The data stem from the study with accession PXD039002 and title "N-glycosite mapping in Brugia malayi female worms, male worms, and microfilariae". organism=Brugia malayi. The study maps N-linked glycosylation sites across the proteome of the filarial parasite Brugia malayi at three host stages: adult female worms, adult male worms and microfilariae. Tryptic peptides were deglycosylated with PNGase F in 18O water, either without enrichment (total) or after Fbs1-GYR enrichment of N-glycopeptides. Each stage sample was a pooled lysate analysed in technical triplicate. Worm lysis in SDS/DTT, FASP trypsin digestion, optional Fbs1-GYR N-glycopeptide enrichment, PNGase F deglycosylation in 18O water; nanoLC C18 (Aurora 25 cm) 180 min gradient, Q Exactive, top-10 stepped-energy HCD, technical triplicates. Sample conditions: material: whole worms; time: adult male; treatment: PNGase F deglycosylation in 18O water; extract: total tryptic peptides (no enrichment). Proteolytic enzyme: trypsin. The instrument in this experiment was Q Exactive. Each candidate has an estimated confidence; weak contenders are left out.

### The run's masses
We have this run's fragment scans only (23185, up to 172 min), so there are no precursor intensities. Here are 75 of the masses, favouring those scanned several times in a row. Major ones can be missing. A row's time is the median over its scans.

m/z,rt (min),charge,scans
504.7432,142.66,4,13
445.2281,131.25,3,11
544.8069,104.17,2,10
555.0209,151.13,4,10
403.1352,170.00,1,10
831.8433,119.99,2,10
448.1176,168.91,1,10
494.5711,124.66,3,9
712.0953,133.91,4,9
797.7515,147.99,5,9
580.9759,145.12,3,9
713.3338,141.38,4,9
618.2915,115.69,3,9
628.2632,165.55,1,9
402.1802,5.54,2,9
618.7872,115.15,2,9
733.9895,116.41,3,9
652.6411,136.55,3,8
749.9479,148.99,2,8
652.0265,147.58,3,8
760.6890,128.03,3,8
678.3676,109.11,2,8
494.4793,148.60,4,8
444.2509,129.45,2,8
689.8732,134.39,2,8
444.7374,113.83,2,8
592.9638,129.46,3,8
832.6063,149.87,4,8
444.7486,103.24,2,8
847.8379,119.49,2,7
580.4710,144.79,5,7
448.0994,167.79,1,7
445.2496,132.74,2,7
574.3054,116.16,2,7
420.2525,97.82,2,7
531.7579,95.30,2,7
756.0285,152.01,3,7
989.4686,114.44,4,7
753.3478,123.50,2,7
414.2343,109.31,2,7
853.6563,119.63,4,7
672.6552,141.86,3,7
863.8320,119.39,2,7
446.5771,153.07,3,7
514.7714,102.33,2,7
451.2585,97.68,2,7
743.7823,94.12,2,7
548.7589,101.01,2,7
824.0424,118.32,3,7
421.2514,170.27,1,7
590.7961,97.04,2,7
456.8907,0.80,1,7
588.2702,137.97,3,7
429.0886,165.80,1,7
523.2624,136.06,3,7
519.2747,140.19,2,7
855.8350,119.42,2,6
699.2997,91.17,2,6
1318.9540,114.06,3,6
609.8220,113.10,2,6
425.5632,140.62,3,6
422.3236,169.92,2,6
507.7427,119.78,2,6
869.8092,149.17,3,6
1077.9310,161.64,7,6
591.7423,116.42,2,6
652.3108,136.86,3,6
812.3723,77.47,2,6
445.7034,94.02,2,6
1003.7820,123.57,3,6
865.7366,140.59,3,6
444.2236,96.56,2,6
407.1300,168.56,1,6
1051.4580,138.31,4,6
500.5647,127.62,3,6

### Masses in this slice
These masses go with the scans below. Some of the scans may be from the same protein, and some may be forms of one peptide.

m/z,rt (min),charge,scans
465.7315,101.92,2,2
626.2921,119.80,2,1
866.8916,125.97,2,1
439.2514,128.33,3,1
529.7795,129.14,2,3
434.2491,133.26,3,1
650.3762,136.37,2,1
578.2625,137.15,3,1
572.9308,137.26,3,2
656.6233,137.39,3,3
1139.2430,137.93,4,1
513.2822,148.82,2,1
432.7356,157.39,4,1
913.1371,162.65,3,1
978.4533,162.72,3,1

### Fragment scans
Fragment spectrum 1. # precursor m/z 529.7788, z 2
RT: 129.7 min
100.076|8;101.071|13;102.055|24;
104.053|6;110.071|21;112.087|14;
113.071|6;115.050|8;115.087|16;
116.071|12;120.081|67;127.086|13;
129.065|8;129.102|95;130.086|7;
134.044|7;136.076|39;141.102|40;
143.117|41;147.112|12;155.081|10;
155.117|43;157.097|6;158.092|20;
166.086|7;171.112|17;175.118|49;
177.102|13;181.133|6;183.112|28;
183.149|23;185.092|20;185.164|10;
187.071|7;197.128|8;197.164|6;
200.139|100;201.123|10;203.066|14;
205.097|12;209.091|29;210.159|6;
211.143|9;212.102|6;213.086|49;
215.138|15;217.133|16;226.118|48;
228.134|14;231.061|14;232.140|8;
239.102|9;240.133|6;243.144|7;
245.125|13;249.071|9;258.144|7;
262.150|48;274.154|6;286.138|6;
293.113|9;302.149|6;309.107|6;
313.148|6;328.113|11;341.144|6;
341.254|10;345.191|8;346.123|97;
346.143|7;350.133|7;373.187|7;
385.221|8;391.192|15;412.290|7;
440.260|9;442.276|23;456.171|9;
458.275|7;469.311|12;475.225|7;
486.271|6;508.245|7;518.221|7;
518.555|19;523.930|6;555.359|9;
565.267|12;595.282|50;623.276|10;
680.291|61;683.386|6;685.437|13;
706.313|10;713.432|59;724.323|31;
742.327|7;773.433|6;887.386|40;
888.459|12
Call: KVLAGPFPDD
Match confidence: confident, 99%
Source protein: BMA-MLC-3 (Bma-mlc-3, A0A4E9F0X4)
Ion assignments: 120.08 (immonium F), 134.04 (y1), 210.16 (b2-H2O), 211.14 (b2-NH3), 231.06 (y2-H2O), 249.07 (y2), 328.11 (y3-H2O), 341.25 (b3), 346.12 (y3), 412.29 (b4), 469.31 (b5), 685.44 (a7), 713.43 (b7)
Probably co-isolated: NIDDNKYEGFESR/3 at m/z 529.57, with 175.12 (y1), 228.13 (b2), 262.15 (y2), 391.19 (y3), 595.28 (y5), 724.32 (y6), 887.39 (y7)

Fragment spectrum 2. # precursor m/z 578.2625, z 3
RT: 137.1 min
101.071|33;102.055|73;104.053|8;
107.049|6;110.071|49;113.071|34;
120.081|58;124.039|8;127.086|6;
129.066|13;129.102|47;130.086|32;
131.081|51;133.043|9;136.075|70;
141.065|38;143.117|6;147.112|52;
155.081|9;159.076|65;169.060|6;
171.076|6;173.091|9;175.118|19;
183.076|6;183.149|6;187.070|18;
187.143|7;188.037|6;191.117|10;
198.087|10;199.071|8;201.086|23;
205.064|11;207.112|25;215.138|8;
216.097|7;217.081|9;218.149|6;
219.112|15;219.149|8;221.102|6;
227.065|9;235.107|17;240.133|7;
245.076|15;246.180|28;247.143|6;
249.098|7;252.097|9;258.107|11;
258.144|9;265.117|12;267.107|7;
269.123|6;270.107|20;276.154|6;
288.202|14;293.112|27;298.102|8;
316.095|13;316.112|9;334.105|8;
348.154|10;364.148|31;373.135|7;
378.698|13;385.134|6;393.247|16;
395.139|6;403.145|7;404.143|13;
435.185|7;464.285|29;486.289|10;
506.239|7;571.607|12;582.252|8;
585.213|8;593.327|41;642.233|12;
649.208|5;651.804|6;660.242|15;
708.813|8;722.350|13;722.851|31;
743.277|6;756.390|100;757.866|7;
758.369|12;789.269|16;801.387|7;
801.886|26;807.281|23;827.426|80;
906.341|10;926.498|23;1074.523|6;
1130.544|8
Call: GTEDAEGM[+15.9949]VAYEAFVK
Match confidence: confident, 99%
Source protein: BMA-MLC-3 (Bma-mlc-3, A0A4E9F0X4)
Ion assignments: 102.06 (immonium E), 104.05 (immonium M), 120.08 (immonium F), 129.10 (y1-H2O), 130.09 (y1-NH3), 131.08 (a2), 136.08 (immonium Y), 141.07 (b2-H2O), 147.11 (y1), 159.08 (b2), 173.09 (int. AE-CO), 183.08 (int. AE-H2O), 187.07 (int. DA), 191.12 (int. AF-CO), 201.09 (int. AE), 205.06 (int. GM[+15.9949]), 207.11 (int. AY-CO), 217.08 (int. ED-CO), 219.11 (int. AF), 219.15 (int. FV-CO), 227.07 (int. ED-H2O), 235.11 (int. AY), 245.08 (int. ED), 246.18 (y2), 247.14 (int. FV), 258.11 (int. AEG), 265.12 (int. YE-CO), 270.11 (b3-H2O), 293.11 (int. YE), 298.10 (int. EDA-H2O), 316.10 (int. EGM[+15.9949]-H2O), 316.11 (int. EDA), 334.11 (int. EGM[+15.9949]), 348.15 (int. EAF), 364.15 (int. AYE), 373.14 (int. DAEG), 378.70 (y6(2+)), 385.13 (b4-H2O), 393.25 (y3), 403.15 (b4), 435.19 (int. AYEA), 464.29 (y4), 585.21 (b6-H2O), 593.33 (y5), 642.23 (b7-H2O), 660.24 (b7), 743.28 (b8-CH4SO), 756.39 (y6), 789.27 (b8-H2O), 807.28 (b8), 827.43 (y7), 906.34 (b9), 926.50 (y8), 1130.54 (y10)

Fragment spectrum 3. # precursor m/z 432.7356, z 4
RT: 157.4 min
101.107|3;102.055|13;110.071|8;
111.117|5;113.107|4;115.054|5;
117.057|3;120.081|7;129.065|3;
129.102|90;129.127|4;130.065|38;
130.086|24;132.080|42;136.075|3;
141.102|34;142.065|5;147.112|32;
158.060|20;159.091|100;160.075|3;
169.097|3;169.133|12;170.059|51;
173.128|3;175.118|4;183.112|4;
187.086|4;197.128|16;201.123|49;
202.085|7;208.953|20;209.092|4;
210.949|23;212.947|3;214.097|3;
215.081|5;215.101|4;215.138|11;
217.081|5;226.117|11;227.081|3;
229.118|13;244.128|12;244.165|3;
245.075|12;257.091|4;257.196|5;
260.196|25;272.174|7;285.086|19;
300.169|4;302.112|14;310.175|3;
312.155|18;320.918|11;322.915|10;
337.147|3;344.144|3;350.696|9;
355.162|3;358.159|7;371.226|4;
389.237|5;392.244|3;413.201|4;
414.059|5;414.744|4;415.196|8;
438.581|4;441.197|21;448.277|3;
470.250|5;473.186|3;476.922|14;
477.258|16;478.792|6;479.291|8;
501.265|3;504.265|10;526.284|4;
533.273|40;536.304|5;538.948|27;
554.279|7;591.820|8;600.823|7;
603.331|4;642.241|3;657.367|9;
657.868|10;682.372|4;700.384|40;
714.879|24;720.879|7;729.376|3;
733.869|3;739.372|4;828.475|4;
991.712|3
Call: IWDLEDKKPVDELK
Match confidence: confident, 99%
Source protein: Small ribosomal subunit protein RACK1 (bma-rack-1, A0A0K0IYK9)
Ion assignments: 101.11 (immonium K), 102.06 (immonium E), 129.10 (y1-H2O), 130.09 (y1-NH3), 147.11 (y1), 159.09 (immonium W), 260.20 (y2), 272.17 (a2), 300.17 (b2), 312.16 (int. PVD), 344.14 (int. VDE), 350.70 (y6(2+)), 358.16 (int. DLE), 371.23 (y3-H2O), 389.24 (y3), 414.74 (y7(2+)), 415.20 (b3), 438.58 (y11(3+)), 441.20 (int. PVDE), 473.19 (int. DLED), 476.92 (y12(3+)), 477.26 (y12(3+)+i), 478.79 (y8(2+)), 501.27 (int. EDKK), 504.27 (y4), 536.30 (y9(2+)), 538.95 (y13(3+)), 554.28 (int. PVDEL), 591.82 (y10-H2O(2+)), 600.82 (y10(2+)), 603.33 (y5), 657.37 (y11(2+)), 657.87 (y11(2+)+i), 682.37 (y6-H2O), 700.38 (y6), 714.88 (y12(2+)), 828.48 (y7)

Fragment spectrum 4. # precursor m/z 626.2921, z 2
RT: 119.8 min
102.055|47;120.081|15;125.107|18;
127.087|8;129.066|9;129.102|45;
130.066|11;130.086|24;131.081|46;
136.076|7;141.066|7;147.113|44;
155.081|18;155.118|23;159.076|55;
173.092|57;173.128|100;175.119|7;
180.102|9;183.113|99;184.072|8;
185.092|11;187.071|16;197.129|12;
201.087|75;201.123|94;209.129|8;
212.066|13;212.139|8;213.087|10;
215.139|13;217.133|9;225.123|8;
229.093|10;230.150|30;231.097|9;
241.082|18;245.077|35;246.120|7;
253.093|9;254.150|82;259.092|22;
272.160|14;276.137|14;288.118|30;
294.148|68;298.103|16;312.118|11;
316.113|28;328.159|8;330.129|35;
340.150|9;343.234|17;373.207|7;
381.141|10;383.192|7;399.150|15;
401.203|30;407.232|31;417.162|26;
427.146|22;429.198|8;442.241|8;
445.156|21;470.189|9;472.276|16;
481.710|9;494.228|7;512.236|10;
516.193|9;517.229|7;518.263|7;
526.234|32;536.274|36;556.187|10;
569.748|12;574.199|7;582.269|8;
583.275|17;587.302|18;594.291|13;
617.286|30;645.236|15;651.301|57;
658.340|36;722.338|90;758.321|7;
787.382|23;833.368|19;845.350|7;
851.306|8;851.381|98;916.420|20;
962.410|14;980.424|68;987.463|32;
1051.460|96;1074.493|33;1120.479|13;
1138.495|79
Call: LSAEEADEIM[+15.9949]K
Match confidence: confident, 99%
Source protein: BMA-MLC-3 (Bma-mlc-3, A0A4E9F0X4)
Ion assignments: 102.06 (immonium E), 129.10 (y1-H2O), 130.09 (y1-NH3), 131.08 (int. SA-CO), 141.07 (int. SA-H2O), 147.11 (y1), 159.08 (int. SA), 173.09 (int. AE-CO), 173.13 (a2), 183.11 (b2-H2O), 187.07 (int. AD), 201.09 (int. AE), 201.12 (b2), 230.15 (y2-CH4SO), 231.10 (int. EE-CO), 241.08 (int. EE-H2O), 245.08 (int. DE), 254.15 (b3-H2O), 259.09 (int. EE), 272.16 (b3), 276.14 (y2-H2O), 288.12 (int. SAE), 294.15 (y2), 298.10 (int. EAD-H2O), 312.12 (int. AEE-H2O), 316.11 (int. EAD), 330.13 (int. AEE), 343.23 (y3-CH4SO), 373.21 (a4), 383.19 (b4-H2O), 401.20 (b4), 407.23 (y3), 417.16 (int. SAEE), 429.20 (int. ADEI), 445.16 (int. EEAD), 472.28 (y4-CH4SO), 481.71 (y8-H2O(2+)), 512.24 (b5-H2O), 517.23 (y9-H2O(2+)), 518.26 (y4-H2O), 526.23 (y9(2+)), 536.27 (y4), 569.75 (y10(2+)), 583.28 (b6-H2O), 587.30 (y5-CH4SO), 594.29 (precursor-CH4SO(2+)), 617.29 (precursor-H2O(2+)), 651.30 (y5), 658.34 (y6-CH4SO), 722.34 (y6), 787.38 (y7-CH4SO), 833.37 (y7-H2O), 845.35 (b8), 851.38 (y7), 916.42 (y8-CH4SO), 962.41 (y8-H2O), 980.42 (y8), 987.46 (y9-CH4SO), 1051.46 (y9), 1074.49 (y10-CH4SO), 1120.48 (y10-H2O), 1138.50 (y10)

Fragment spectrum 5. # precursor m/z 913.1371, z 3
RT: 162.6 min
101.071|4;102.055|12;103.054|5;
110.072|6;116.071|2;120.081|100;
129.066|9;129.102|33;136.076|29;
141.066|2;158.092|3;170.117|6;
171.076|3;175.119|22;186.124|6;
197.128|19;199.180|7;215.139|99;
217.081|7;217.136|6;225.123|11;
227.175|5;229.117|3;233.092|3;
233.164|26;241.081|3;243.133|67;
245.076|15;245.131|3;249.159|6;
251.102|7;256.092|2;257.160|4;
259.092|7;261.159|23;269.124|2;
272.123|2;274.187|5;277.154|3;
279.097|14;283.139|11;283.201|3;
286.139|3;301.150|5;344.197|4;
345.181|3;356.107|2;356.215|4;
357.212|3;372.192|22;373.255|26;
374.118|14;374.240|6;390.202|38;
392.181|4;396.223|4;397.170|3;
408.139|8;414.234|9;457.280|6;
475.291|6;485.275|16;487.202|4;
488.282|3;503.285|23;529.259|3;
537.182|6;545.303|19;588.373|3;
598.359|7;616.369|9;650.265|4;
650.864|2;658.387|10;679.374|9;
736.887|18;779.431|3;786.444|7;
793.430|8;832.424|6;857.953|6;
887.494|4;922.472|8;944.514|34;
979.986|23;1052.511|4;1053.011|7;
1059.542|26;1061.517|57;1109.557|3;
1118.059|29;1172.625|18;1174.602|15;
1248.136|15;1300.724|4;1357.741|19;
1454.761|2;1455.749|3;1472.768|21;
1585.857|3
Call: EIFLLYDEELDGKIDGTQIGDVVR
Match confidence: confident, 99%
Source protein: BMA-MLC-3 (Bma-mlc-3, A0A4E9F0X4)
Ion assignments: 101.07 (immonium Q), 102.06 (a1), 120.08 (immonium F), 136.08 (immonium Y), 158.09 (y1-NH3), 175.12 (y1), 186.12 (int. GK), 199.18 (int. LL-CO), 215.14 (a2), 217.08 (int. DE-CO), 225.12 (b2-H2O), 227.18 (int. LL), 229.12 (int. LD), 233.16 (int. IF-CO), 241.08 (int. EE-H2O), 243.13 (b2), 245.08 (int. DE), 249.16 (int. LY-CO), 251.10 (int. YD-CO), 257.16 (y2-NH3), 259.09 (int. EE), 261.16 (int. IF), 272.12 (int. GDV), 274.19 (y2), 277.15 (int. LY), 279.10 (int. YD), 286.14 (int. LDG), 301.15 (int. DGK), 356.11 (int. DEE-H2O), 357.21 (int. KID), 372.19 (b3-H2O), 373.26 (y3), 374.12 (int. DEE), 390.20 (b3), 392.18 (int. LYD), 408.14 (int. YDE), 414.23 (int. LDGK), 475.29 (a4), 485.28 (b4-H2O), 487.20 (int. DEEL), 488.28 (y4), 503.29 (b4), 537.18 (int. YDEE), 545.30 (y5), 588.37 (a5), 598.36 (b5-H2O), 616.37 (b5), 650.86 (y12(2+)), 658.39 (y6), 679.37 (y13(2+)), 736.89 (y14(2+)), 779.43 (b6), 786.44 (y7), 793.43 (y15(2+)), 832.42 (y22(3+)), 857.95 (y16(2+)), 887.49 (y8), 922.47 (y17(2+)), 944.51 (y9), 979.99 (y18(2+)), 1052.51 (y19-H2O(2+)), 1053.01 (y19-NH3(2+)), 1059.54 (y10), 1061.52 (y19(2+)), 1118.06 (y20(2+)), 1172.63 (y11), 1174.60 (y21(2+)), 1248.14 (y22(2+)), 1300.72 (y12), 1357.74 (y13), 1454.76 (y14-H2O), 1455.75 (y14-NH3), 1472.77 (y14), 1585.86 (y15)

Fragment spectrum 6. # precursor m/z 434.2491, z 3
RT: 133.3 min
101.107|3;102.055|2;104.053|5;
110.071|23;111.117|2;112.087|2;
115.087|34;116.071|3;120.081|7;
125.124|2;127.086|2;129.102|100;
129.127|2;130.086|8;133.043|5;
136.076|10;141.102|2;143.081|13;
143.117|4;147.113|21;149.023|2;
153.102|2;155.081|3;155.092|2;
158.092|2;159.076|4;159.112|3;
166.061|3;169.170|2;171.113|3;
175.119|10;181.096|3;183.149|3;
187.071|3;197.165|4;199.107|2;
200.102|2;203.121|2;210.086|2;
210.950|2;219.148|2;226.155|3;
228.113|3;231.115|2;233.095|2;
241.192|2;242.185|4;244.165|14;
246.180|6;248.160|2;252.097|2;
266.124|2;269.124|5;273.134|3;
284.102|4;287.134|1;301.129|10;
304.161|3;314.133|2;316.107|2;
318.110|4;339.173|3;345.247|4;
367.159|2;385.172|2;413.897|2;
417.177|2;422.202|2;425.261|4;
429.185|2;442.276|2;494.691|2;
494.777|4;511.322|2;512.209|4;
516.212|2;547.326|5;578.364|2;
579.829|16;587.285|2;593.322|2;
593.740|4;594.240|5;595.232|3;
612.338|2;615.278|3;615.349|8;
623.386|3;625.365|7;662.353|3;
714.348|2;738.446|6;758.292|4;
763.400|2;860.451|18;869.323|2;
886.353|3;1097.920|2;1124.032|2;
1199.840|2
Call: AAGLKPTN[+0.9840]AMVVK
Match confidence: confident, 99%
Source protein: BMA-MLC-3 (Bma-mlc-3, A0A4E9F0X4)
Ion assignments: 101.11 (immonium K), 104.05 (immonium M), 115.09 (a2), 129.10 (y1-H2O), 130.09 (y1-NH3), 143.08 (b2), 147.11 (y1), 200.10 (b3), 246.18 (y2), 314.13 (int. PTN[+0.9840]), 318.11 (int. N[+0.9840]AM), 345.25 (y3), 385.17 (int. PTN[+0.9840]A), 417.18 (int. N[+0.9840]AMV), 494.78 (y9(2+)), 516.21 (int. PTN[+0.9840]AM), 547.33 (y5), 579.83 (y11(2+)), 615.28 (int. PTN[+0.9840]AMV), 615.35 (y12(2+)), 662.35 (y6), 763.40 (y7), 860.45 (y8)

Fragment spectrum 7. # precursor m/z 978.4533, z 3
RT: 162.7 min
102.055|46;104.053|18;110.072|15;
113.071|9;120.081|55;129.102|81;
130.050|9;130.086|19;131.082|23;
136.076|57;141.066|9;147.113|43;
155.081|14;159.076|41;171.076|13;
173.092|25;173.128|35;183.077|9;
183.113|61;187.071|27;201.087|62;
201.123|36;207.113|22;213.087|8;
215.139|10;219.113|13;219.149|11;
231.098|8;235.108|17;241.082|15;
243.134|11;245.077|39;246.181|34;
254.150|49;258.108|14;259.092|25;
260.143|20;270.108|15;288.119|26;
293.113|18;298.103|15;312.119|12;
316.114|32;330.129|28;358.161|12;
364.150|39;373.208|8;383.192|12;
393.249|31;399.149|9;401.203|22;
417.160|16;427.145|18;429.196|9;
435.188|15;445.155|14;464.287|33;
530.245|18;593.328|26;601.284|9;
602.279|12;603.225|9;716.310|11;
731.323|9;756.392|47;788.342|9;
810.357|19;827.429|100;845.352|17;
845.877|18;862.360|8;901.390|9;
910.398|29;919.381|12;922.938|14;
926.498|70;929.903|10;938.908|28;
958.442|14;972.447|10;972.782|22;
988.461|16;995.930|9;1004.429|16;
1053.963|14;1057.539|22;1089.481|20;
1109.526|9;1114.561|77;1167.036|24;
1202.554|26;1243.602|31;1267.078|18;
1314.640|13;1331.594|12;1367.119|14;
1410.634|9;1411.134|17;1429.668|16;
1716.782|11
Relative to scan 2, this peptide measures about 1200.57 Da heavier. The peaks in common include scan 2's y1, y2, y3, y4, y5, y6, y7 and y8.
Call: LSAEEADEIMKGTEDAEGMVAYEAFVK
Match confidence: confident, 99%
Source protein: BMA-MLC-3 (Bma-mlc-3, A0A4E9F0X4)
Ion assignments: 102.06 (immonium E), 104.05 (immonium M), 120.08 (immonium F), 129.10 (y1-H2O), 130.09 (y1-NH3), 131.08 (int. SA-CO), 136.08 (immonium Y), 141.07 (int. SA-H2O), 147.11 (y1), 159.08 (int. SA), 173.09 (int. AE-CO), 173.13 (a2), 183.08 (int. AE-H2O), 183.11 (b2-H2O), 187.07 (int. AD), 201.09 (int. AE), 201.12 (b2), 207.11 (int. AY-CO), 213.09 (int. TE-H2O), 215.14 (int. EI-CO), 219.11 (int. AF), 231.10 (int. TE), 235.11 (int. AY), 241.08 (int. EE-H2O), 243.13 (int. EI), 245.08 (int. DE), 246.18 (y2), 254.15 (b3-H2O), 258.11 (int. AEG), 259.09 (int. EE), 260.14 (int. MK), 270.11 (int. SAE-H2O), 288.12 (int. SAE), 293.11 (int. YE), 298.10 (int. EAD-H2O), 312.12 (int. AEE-H2O), 316.11 (int. EAD), 330.13 (int. AEE), 358.16 (int. DEI), 364.15 (int. AYE), 373.21 (a4), 383.19 (b4-H2O), 393.25 (y3), 401.20 (b4), 417.16 (int. SAEE), 429.20 (int. ADEI), 435.19 (int. AYEA), 445.16 (int. EEAD), 464.29 (y4), 530.25 (b5), 593.33 (y5), 601.28 (b6), 716.31 (b7), 756.39 (y6), 810.36 (b15(2+)), 827.43 (y7), 845.35 (b8), 845.88 (b16(2+)), 901.39 (b17-H2O(2+)), 910.40 (b17(2+)), 922.94 (y17(2+)), 926.50 (y8), 929.90 (b18-H2O(2+)), 938.91 (b18(2+)), 958.44 (b9), 972.45 (precursor-H2O(3+)), 972.78 (precursor-NH3(3+)), 988.46 (y18(2+)), 1004.43 (b19(2+)), 1053.96 (b20(2+)), 1057.54 (y9), 1089.48 (b10), 1109.53 (y20(2+)), 1114.56 (y10), 1167.04 (y21(2+)), 1202.55 (y22(2+)), 1243.60 (y11), 1267.08 (y23(2+)), 1314.64 (y12), 1331.59 (y24(2+)), 1367.12 (y25(2+)), 1410.63 (y26(2+)), 1411.13 (y26(2+)+i), 1429.67 (y13), 1716.78 (y16)

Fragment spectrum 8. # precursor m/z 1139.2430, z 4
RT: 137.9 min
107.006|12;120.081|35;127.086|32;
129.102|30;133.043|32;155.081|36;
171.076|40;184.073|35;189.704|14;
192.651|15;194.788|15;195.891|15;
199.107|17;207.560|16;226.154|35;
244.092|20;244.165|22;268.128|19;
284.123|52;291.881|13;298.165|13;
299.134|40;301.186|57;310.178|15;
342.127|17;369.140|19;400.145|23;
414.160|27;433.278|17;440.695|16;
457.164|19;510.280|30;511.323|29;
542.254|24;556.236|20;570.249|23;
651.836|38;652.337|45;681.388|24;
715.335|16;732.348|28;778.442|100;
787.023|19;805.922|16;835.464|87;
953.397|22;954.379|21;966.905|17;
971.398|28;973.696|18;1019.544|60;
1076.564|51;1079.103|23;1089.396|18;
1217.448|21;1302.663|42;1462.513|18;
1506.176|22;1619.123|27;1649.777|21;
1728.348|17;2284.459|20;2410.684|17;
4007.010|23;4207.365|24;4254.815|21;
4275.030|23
Call: no peptide assigned

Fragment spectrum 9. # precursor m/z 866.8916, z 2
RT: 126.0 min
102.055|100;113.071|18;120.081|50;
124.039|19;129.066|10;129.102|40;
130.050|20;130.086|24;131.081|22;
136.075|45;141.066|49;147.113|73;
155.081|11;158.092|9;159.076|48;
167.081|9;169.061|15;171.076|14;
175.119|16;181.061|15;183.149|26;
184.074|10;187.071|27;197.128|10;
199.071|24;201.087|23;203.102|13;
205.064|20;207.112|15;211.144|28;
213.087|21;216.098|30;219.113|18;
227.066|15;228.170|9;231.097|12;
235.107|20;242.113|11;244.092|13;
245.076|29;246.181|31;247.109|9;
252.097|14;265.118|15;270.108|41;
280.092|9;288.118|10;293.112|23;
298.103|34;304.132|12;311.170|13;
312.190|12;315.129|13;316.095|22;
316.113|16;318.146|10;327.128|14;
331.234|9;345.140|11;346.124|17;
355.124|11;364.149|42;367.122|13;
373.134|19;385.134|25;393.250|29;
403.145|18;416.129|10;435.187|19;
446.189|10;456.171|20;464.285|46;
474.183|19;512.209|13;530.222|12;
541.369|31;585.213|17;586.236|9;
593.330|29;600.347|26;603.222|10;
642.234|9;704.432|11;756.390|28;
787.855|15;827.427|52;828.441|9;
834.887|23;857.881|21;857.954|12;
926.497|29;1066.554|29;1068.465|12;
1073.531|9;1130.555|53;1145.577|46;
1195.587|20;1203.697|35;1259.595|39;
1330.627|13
Same neutral mass as scan 2, at another charge, but 11 min earlier. Recurring here: that scan's y2, y3, y4, y5, y6, y7, y8 and y10.
Call: GTEDAEGM[+15.9949]VAYEAFVK
Match confidence: confident, 99%
Source protein: BMA-MLC-3 (Bma-mlc-3, A0A4E9F0X4)
Ion assignments: 102.06 (immonium E), 120.08 (immonium F), 129.10 (y1-H2O), 130.09 (y1-NH3), 131.08 (a2), 136.08 (immonium Y), 141.07 (b2-H2O), 147.11 (y1), 159.08 (b2), 228.17 (y2-H2O), 246.18 (y2), 270.11 (b3-H2O), 288.12 (b3), 298.10 (int. EDA-H2O), 304.13 (int. GM[+15.9949]V), 316.11 (int. EDA), 318.15 (int. M[+15.9949]VA), 346.12 (int. TED), 364.15 (int. AYE), 373.13 (int. DAEG), 385.13 (b4-H2O), 393.25 (y3), 403.15 (b4), 435.19 (int. AYEA), 446.19 (a5), 456.17 (b5-H2O), 464.29 (y4), 474.18 (b5), 585.21 (b6-H2O), 593.33 (y5), 603.22 (b6), 642.23 (b7-H2O), 756.39 (y6), 787.86 (y14(2+)), 827.43 (y7), 834.89 (precursor-CH4SO(2+)), 857.88 (precursor-H2O(2+)), 926.50 (y8), 1066.55 (y10-CH4SO), 1073.53 (y9), 1130.56 (y10), 1259.60 (y11), 1330.63 (y12)

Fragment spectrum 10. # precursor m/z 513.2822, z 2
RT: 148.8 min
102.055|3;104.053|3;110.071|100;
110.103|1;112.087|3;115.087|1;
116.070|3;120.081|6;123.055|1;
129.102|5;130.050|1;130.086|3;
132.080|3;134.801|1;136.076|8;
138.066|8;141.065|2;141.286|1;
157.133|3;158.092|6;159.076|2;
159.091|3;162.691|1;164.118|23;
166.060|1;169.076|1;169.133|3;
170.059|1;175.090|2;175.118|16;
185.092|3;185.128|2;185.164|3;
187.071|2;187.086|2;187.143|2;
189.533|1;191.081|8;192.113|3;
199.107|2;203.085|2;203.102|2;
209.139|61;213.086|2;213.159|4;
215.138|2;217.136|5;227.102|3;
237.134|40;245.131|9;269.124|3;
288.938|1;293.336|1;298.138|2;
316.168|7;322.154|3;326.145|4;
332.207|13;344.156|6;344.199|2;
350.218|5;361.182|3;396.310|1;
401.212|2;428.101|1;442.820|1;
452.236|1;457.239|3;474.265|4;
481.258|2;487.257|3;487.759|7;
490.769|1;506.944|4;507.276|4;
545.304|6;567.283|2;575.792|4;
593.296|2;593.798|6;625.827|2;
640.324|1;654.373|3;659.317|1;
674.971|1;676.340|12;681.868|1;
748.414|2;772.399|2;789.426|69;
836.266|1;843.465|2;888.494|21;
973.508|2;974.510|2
Call: HVLMALGER
Match confidence: confident, 99%
Source protein: BMA-MLC-3 (Bma-mlc-3, A0A4E9F0X4)
Ion assignments: 102.06 (immonium E), 104.05 (immonium M), 110.07 (immonium H), 112.09 (immonium R-NH3), 157.13 (int. AL-CO), 158.09 (y1-NH3), 159.08 (int. GE-CO), 175.09 (int. MA-CO), 175.12 (y1), 185.13 (int. AL), 185.16 (int. VL-CO), 187.07 (int. GE), 203.09 (int. MA), 209.14 (a2), 213.16 (int. VL), 217.14 (int. LM-CO), 237.13 (b2), 245.13 (int. LM), 316.17 (int. LMA), 332.21 (b3-H2O), 344.16 (y3-NH3), 344.20 (int. VLM), 350.22 (b3), 361.18 (y3), 457.24 (y4-NH3), 474.27 (y4), 481.26 (b4), 545.30 (y5), 659.32 (y6-NH3), 676.34 (y6), 772.40 (y7-NH3), 789.43 (y7), 888.49 (y8)

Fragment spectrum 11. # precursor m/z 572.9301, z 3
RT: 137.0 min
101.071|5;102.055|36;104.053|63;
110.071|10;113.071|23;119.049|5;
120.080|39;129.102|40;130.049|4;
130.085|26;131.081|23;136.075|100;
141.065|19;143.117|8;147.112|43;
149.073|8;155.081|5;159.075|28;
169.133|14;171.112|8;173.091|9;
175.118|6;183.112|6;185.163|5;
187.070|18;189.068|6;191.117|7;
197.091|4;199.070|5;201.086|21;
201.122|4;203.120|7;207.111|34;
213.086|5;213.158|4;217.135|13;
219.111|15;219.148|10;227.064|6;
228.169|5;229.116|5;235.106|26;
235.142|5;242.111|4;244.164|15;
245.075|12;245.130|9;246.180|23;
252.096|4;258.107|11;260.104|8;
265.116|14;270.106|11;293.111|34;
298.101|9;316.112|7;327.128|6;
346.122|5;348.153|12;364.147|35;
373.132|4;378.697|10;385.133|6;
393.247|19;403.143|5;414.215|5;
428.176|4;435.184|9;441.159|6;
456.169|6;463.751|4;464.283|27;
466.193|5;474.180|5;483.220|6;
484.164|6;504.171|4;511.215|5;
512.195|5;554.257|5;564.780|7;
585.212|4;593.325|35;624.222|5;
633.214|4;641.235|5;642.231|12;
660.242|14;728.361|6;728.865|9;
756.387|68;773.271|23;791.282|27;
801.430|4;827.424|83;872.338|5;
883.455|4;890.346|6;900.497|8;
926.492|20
Compared with scan 2, this peptide measures about 16.00 Da lighter. Shared peaks include that scan's y2, y3, y4, y5, y6, y6(2+), y7 and y8. Moved by the same mass: scan 2's b8 to 791.28, b9 to 890.35.
Call: GTEDAEGMVAYEAFVK
Match confidence: confident, 99%
Source protein: BMA-MLC-3 (Bma-mlc-3, A0A4E9F0X4)
Ion assignments: 102.06 (immonium E), 104.05 (immonium M), 120.08 (immonium F), 129.10 (y1-H2O), 130.09 (y1-NH3), 131.08 (a2), 136.08 (immonium Y), 141.07 (b2-H2O), 143.12 (int. VA-CO), 147.11 (y1), 159.08 (b2), 171.11 (int. VA), 173.09 (int. AE-CO), 187.07 (int. DA), 189.07 (int. GM), 191.12 (int. AF-CO), 201.09 (int. AE), 207.11 (int. AY-CO), 219.11 (int. AF), 227.06 (int. ED-H2O), 228.17 (y2-H2O), 235.11 (int. AY), 245.08 (int. ED), 246.18 (y2), 258.11 (int. AEG), 265.12 (int. YE-CO), 270.11 (b3-H2O), 293.11 (int. YE), 298.10 (int. EDA-H2O), 316.11 (int. EDA), 346.12 (int. TED), 348.15 (int. EAF), 364.15 (int. AYE), 373.13 (int. DAEG), 378.70 (y6(2+)), 385.13 (b4-H2O), 393.25 (y3), 403.14 (b4), 414.22 (y7(2+)), 435.18 (int. AYEA), 456.17 (b5-H2O), 463.75 (y8(2+)), 464.28 (y4), 474.18 (b5), 511.22 (int. YEAF), 585.21 (b6-H2O), 593.33 (y5), 642.23 (b7-H2O), 660.24 (b7), 756.39 (y6), 773.27 (b8-H2O), 791.28 (b8), 827.42 (y7), 872.34 (b9-H2O), 890.35 (b9), 926.49 (y8)

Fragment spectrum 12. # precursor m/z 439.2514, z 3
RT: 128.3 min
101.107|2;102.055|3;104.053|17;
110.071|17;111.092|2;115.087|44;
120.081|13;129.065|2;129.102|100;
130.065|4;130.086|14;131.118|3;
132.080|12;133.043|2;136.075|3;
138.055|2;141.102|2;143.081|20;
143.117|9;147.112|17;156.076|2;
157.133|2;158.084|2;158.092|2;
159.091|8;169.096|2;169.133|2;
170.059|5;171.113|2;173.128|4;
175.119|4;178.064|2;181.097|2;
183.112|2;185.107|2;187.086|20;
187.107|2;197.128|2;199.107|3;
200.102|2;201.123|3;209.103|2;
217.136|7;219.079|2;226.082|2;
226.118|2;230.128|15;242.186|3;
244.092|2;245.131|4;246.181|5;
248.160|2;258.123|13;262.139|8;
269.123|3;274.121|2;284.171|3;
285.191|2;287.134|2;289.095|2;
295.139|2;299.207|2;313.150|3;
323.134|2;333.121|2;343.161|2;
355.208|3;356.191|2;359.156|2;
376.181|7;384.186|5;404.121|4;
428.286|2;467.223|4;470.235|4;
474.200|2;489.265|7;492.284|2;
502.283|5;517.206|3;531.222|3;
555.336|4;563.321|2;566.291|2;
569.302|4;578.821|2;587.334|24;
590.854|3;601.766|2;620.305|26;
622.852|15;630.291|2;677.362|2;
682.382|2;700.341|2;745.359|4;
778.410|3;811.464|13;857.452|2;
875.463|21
Compared with scan 6, the neutral mass is about 15.01 Da heavier. Shared peaks include that scan's b2, b3, y1 and y2. Shifted by that mass, divided by the ion's charge: scan 6's y6 to 677.36, y7 to 778.41, y8 to 875.46, y9(2+) to 502.28, y11(2+) to 587.33.
Call: AAGLKPTNAM[+15.9949]VVK
Match confidence: confident, 99%
Source protein: BMA-MLC-3 (Bma-mlc-3, A0A4E9F0X4)
Ion assignments: 101.11 (immonium K), 104.05 (immonium M), 115.09 (a2), 129.10 (y1-H2O), 130.09 (y1-NH3), 143.08 (b2), 147.11 (y1), 173.13 (y3(2+)), 200.10 (b3), 246.18 (y2), 269.12 (int. TNA-H2O), 287.13 (int. TNA), 295.14 (int. PTN-H2O), 299.21 (int. GLK), 313.15 (int. PTN), 333.12 (int. NAM[+15.9949]), 384.19 (int. PTNA), 428.29 (y4-CH4SO), 492.28 (y4), 502.28 (y9(2+)), 531.22 (int. PTNAM[+15.9949]), 555.34 (y11-CH4SO(2+)), 563.32 (y5), 578.82 (y11-NH3(2+)), 587.33 (y11(2+)), 590.85 (y12-CH4SO(2+)), 622.85 (y12(2+)), 630.29 (int. PTNAM[+15.9949]V), 677.36 (y6), 778.41 (y7), 811.46 (y8-CH4SO), 857.45 (y8-H2O), 875.46 (y8)

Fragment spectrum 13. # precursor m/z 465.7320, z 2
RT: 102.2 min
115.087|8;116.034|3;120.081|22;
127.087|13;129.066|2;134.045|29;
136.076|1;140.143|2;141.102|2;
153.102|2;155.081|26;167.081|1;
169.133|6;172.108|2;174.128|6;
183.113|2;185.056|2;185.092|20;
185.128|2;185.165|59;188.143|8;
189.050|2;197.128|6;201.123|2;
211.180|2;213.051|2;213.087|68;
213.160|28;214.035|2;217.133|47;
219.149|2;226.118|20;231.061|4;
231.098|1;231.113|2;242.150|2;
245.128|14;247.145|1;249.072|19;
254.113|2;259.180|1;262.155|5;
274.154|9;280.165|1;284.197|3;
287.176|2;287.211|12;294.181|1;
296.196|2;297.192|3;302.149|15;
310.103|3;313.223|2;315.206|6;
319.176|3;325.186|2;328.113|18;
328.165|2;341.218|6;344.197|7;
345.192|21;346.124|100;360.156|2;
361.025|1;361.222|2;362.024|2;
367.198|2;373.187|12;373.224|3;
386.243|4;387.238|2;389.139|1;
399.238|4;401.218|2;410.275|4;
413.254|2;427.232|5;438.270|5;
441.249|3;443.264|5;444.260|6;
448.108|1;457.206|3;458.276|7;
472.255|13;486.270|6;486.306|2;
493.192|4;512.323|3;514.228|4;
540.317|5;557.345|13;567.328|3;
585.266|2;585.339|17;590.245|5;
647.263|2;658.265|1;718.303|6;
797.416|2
Against scan 1, this peptide measures about 128.09 Da lighter. The peaks in common include scan 1's y1, y2 and y3. Shifted by that mass: scan 1's b3 to 213.16 (b2 here), b4 to 284.20 (b3 here), b5 to 341.22 (b4 here), b7 to 585.34 (b6 here).
Call: VLAGPFPDD
Match confidence: confident, 99%
Source protein: BMA-MLC-3 (Bma-mlc-3, A0A4E9F0X4)
Ion assignments: 116.03 (y1-H2O), 120.08 (immonium F), 134.05 (y1), 185.17 (a2), 213.16 (b2), 226.12 (int. AGP), 231.06 (y2-H2O), 242.15 (int. LAG), 249.07 (y2), 284.20 (b3), 302.15 (int. GPF), 313.22 (a4), 328.11 (y3-H2O), 341.22 (b4), 346.12 (y3), 360.16 (int. FPD), 373.19 (int. AGPF), 410.28 (a5), 438.27 (b5), 457.21 (int. PFPD), 493.19 (y4), 557.35 (a6), 567.33 (b6-H2O), 585.34 (b6), 590.25 (y5), 647.26 (y6), 718.30 (y7), 797.42 (b8)

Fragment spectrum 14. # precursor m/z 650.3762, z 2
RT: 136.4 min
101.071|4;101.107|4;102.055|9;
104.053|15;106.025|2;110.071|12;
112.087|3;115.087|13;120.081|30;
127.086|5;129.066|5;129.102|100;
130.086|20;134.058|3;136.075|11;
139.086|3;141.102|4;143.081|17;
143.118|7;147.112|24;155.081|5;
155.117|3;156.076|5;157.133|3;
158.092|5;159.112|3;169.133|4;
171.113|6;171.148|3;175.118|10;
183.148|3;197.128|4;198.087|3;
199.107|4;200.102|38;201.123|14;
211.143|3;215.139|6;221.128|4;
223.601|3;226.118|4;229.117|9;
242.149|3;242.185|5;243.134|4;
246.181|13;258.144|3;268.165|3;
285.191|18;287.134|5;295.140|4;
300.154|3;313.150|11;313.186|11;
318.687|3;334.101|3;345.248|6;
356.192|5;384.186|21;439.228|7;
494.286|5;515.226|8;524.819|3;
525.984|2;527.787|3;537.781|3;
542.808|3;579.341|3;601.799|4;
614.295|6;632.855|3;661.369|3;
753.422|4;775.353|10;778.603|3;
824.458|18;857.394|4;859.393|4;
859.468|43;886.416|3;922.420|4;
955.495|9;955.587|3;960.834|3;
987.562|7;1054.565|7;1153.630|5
Against scan 6, the neutral mass is about 0.99 Da lighter. Shared peaks include that scan's b2, b3, y1, y2 and y3. Shifted by that mass, divided by the ion's charge: scan 6's y6 to 661.37, y8 to 859.47, y9(2+) to 494.29, y11(2+) to 579.34.
Call: AAGLKPTNAMVVK
Match confidence: confident, 99%
Source protein: BMA-MLC-3 (Bma-mlc-3, A0A4E9F0X4)
Ion assignments: 101.11 (immonium K), 104.05 (immonium M), 115.09 (a2), 129.10 (y1-H2O), 130.09 (y1-NH3), 143.08 (b2), 147.11 (y1), 200.10 (b3), 242.15 (int. AGL), 246.18 (y2), 285.19 (a4), 287.13 (int. TNA), 295.14 (int. PTN-H2O), 313.15 (int. PTN), 313.19 (b4), 345.25 (y3), 384.19 (int. PTNA), 494.29 (y9(2+)), 515.23 (int. PTNAM), 527.79 (b11(2+)), 579.34 (y11(2+)), 614.30 (int. PTNAMV), 661.37 (y6), 753.42 (b8), 824.46 (b9), 859.47 (y8), 955.50 (b10), 987.56 (y9), 1054.57 (b11), 1153.63 (b12)

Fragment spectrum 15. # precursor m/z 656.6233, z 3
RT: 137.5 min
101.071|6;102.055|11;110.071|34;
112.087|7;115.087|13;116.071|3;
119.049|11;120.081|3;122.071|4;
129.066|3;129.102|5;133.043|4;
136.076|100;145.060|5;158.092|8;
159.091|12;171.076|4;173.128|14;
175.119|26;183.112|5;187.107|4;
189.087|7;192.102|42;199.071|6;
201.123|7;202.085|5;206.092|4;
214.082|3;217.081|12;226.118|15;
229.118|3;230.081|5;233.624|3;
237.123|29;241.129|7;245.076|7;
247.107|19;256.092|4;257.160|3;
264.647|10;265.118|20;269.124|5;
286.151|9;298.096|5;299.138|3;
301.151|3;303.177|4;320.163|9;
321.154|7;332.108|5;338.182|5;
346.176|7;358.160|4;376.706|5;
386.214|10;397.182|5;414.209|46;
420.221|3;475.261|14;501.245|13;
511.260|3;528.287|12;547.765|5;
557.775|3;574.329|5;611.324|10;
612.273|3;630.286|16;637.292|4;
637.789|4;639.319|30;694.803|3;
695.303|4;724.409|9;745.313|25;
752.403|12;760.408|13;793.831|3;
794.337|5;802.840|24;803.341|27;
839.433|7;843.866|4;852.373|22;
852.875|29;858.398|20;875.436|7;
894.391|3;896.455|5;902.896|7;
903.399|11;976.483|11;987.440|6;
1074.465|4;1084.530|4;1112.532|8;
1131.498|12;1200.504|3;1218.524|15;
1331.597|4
Call: YTVSEDC[+57.0215]HTDWVSNVR
Match confidence: confident, 99%
Source protein: Small ribosomal subunit protein RACK1 (bma-rack-1, A0A0K0IYK9)
Ion assignments: 102.06 (immonium E), 110.07 (immonium H), 112.09 (immonium R-NH3), 133.04 (immonium C(cam)), 136.08 (immonium Y), 158.09 (y1-NH3), 159.09 (immonium W), 175.12 (y1), 237.12 (a2), 247.11 (b2-H2O), 257.16 (y2-NH3), 265.12 (b2), 301.15 (int. VSN), 332.11 (int. SED), 346.18 (b3-H2O), 475.26 (y4), 574.33 (y5), 637.29 (y10(2+)), 637.79 (y10(2+)+i), 694.80 (y11(2+)), 695.30 (y11(2+)+i), 760.41 (y6), 793.83 (y13-H2O(2+)), 794.34 (y13-H2O(2+)+i), 802.84 (y13(2+)), 803.34 (y13(2+)+i), 843.87 (y14-NH3(2+)), 852.37 (y14(2+)), 852.88 (y14(2+)+i), 875.44 (y7), 894.39 (y15-NH3(2+)), 902.90 (y15(2+)), 903.40 (y15(2+)+i), 976.48 (y8)

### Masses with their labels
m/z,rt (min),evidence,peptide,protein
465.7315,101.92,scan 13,VLAGPFPDD,Bma-mlc-3
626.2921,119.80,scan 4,LSAEEADEIM[+15.9949]K,Bma-mlc-3
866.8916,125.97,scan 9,GTEDAEGM[+15.9949]VAYEAFVK,Bma-mlc-3
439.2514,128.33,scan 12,AAGLKPTNAM[+15.9949]VVK,Bma-mlc-3
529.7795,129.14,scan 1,KVLAGPFPDD,Bma-mlc-3
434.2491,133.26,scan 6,AAGLKPTN[+0.9840]AMVVK,Bma-mlc-3
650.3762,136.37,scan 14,AAGLKPTNAMVVK,Bma-mlc-3
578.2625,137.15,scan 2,GTEDAEGM[+15.9949]VAYEAFVK,Bma-mlc-3
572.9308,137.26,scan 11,GTEDAEGMVAYEAFVK,Bma-mlc-3
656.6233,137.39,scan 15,YTVSEDC[+57.0215]HTDWVSNVR,bma-rack-1
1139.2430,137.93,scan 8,unassigned,-
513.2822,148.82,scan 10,HVLMALGER,Bma-mlc-3
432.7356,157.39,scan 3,IWDLEDKKPVDELK,bma-rack-1
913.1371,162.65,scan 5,EIFLLYDEELDGKIDGTQIGDVVR,Bma-mlc-3
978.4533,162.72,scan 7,LSAEEADEIMKGTEDAEGMVAYEAFVK,Bma-mlc-3

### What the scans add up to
- Scans 1, 2, 4, 5, 6, 7, 9, 10, 11, 12, 13 and 14: 8 peptides of BMA-MLC-3 (Bma-mlc-3, A0A4E9F0X4). These scans cover residues 9-45 and 105-150 of its 150 residues.
- Scans 3 and 15: 2 peptides of Small ribosomal subunit protein RACK1 (bma-rack-1, A0A0K0IYK9). These scans cover residues 147-162 and 265-278 of its 325 residues.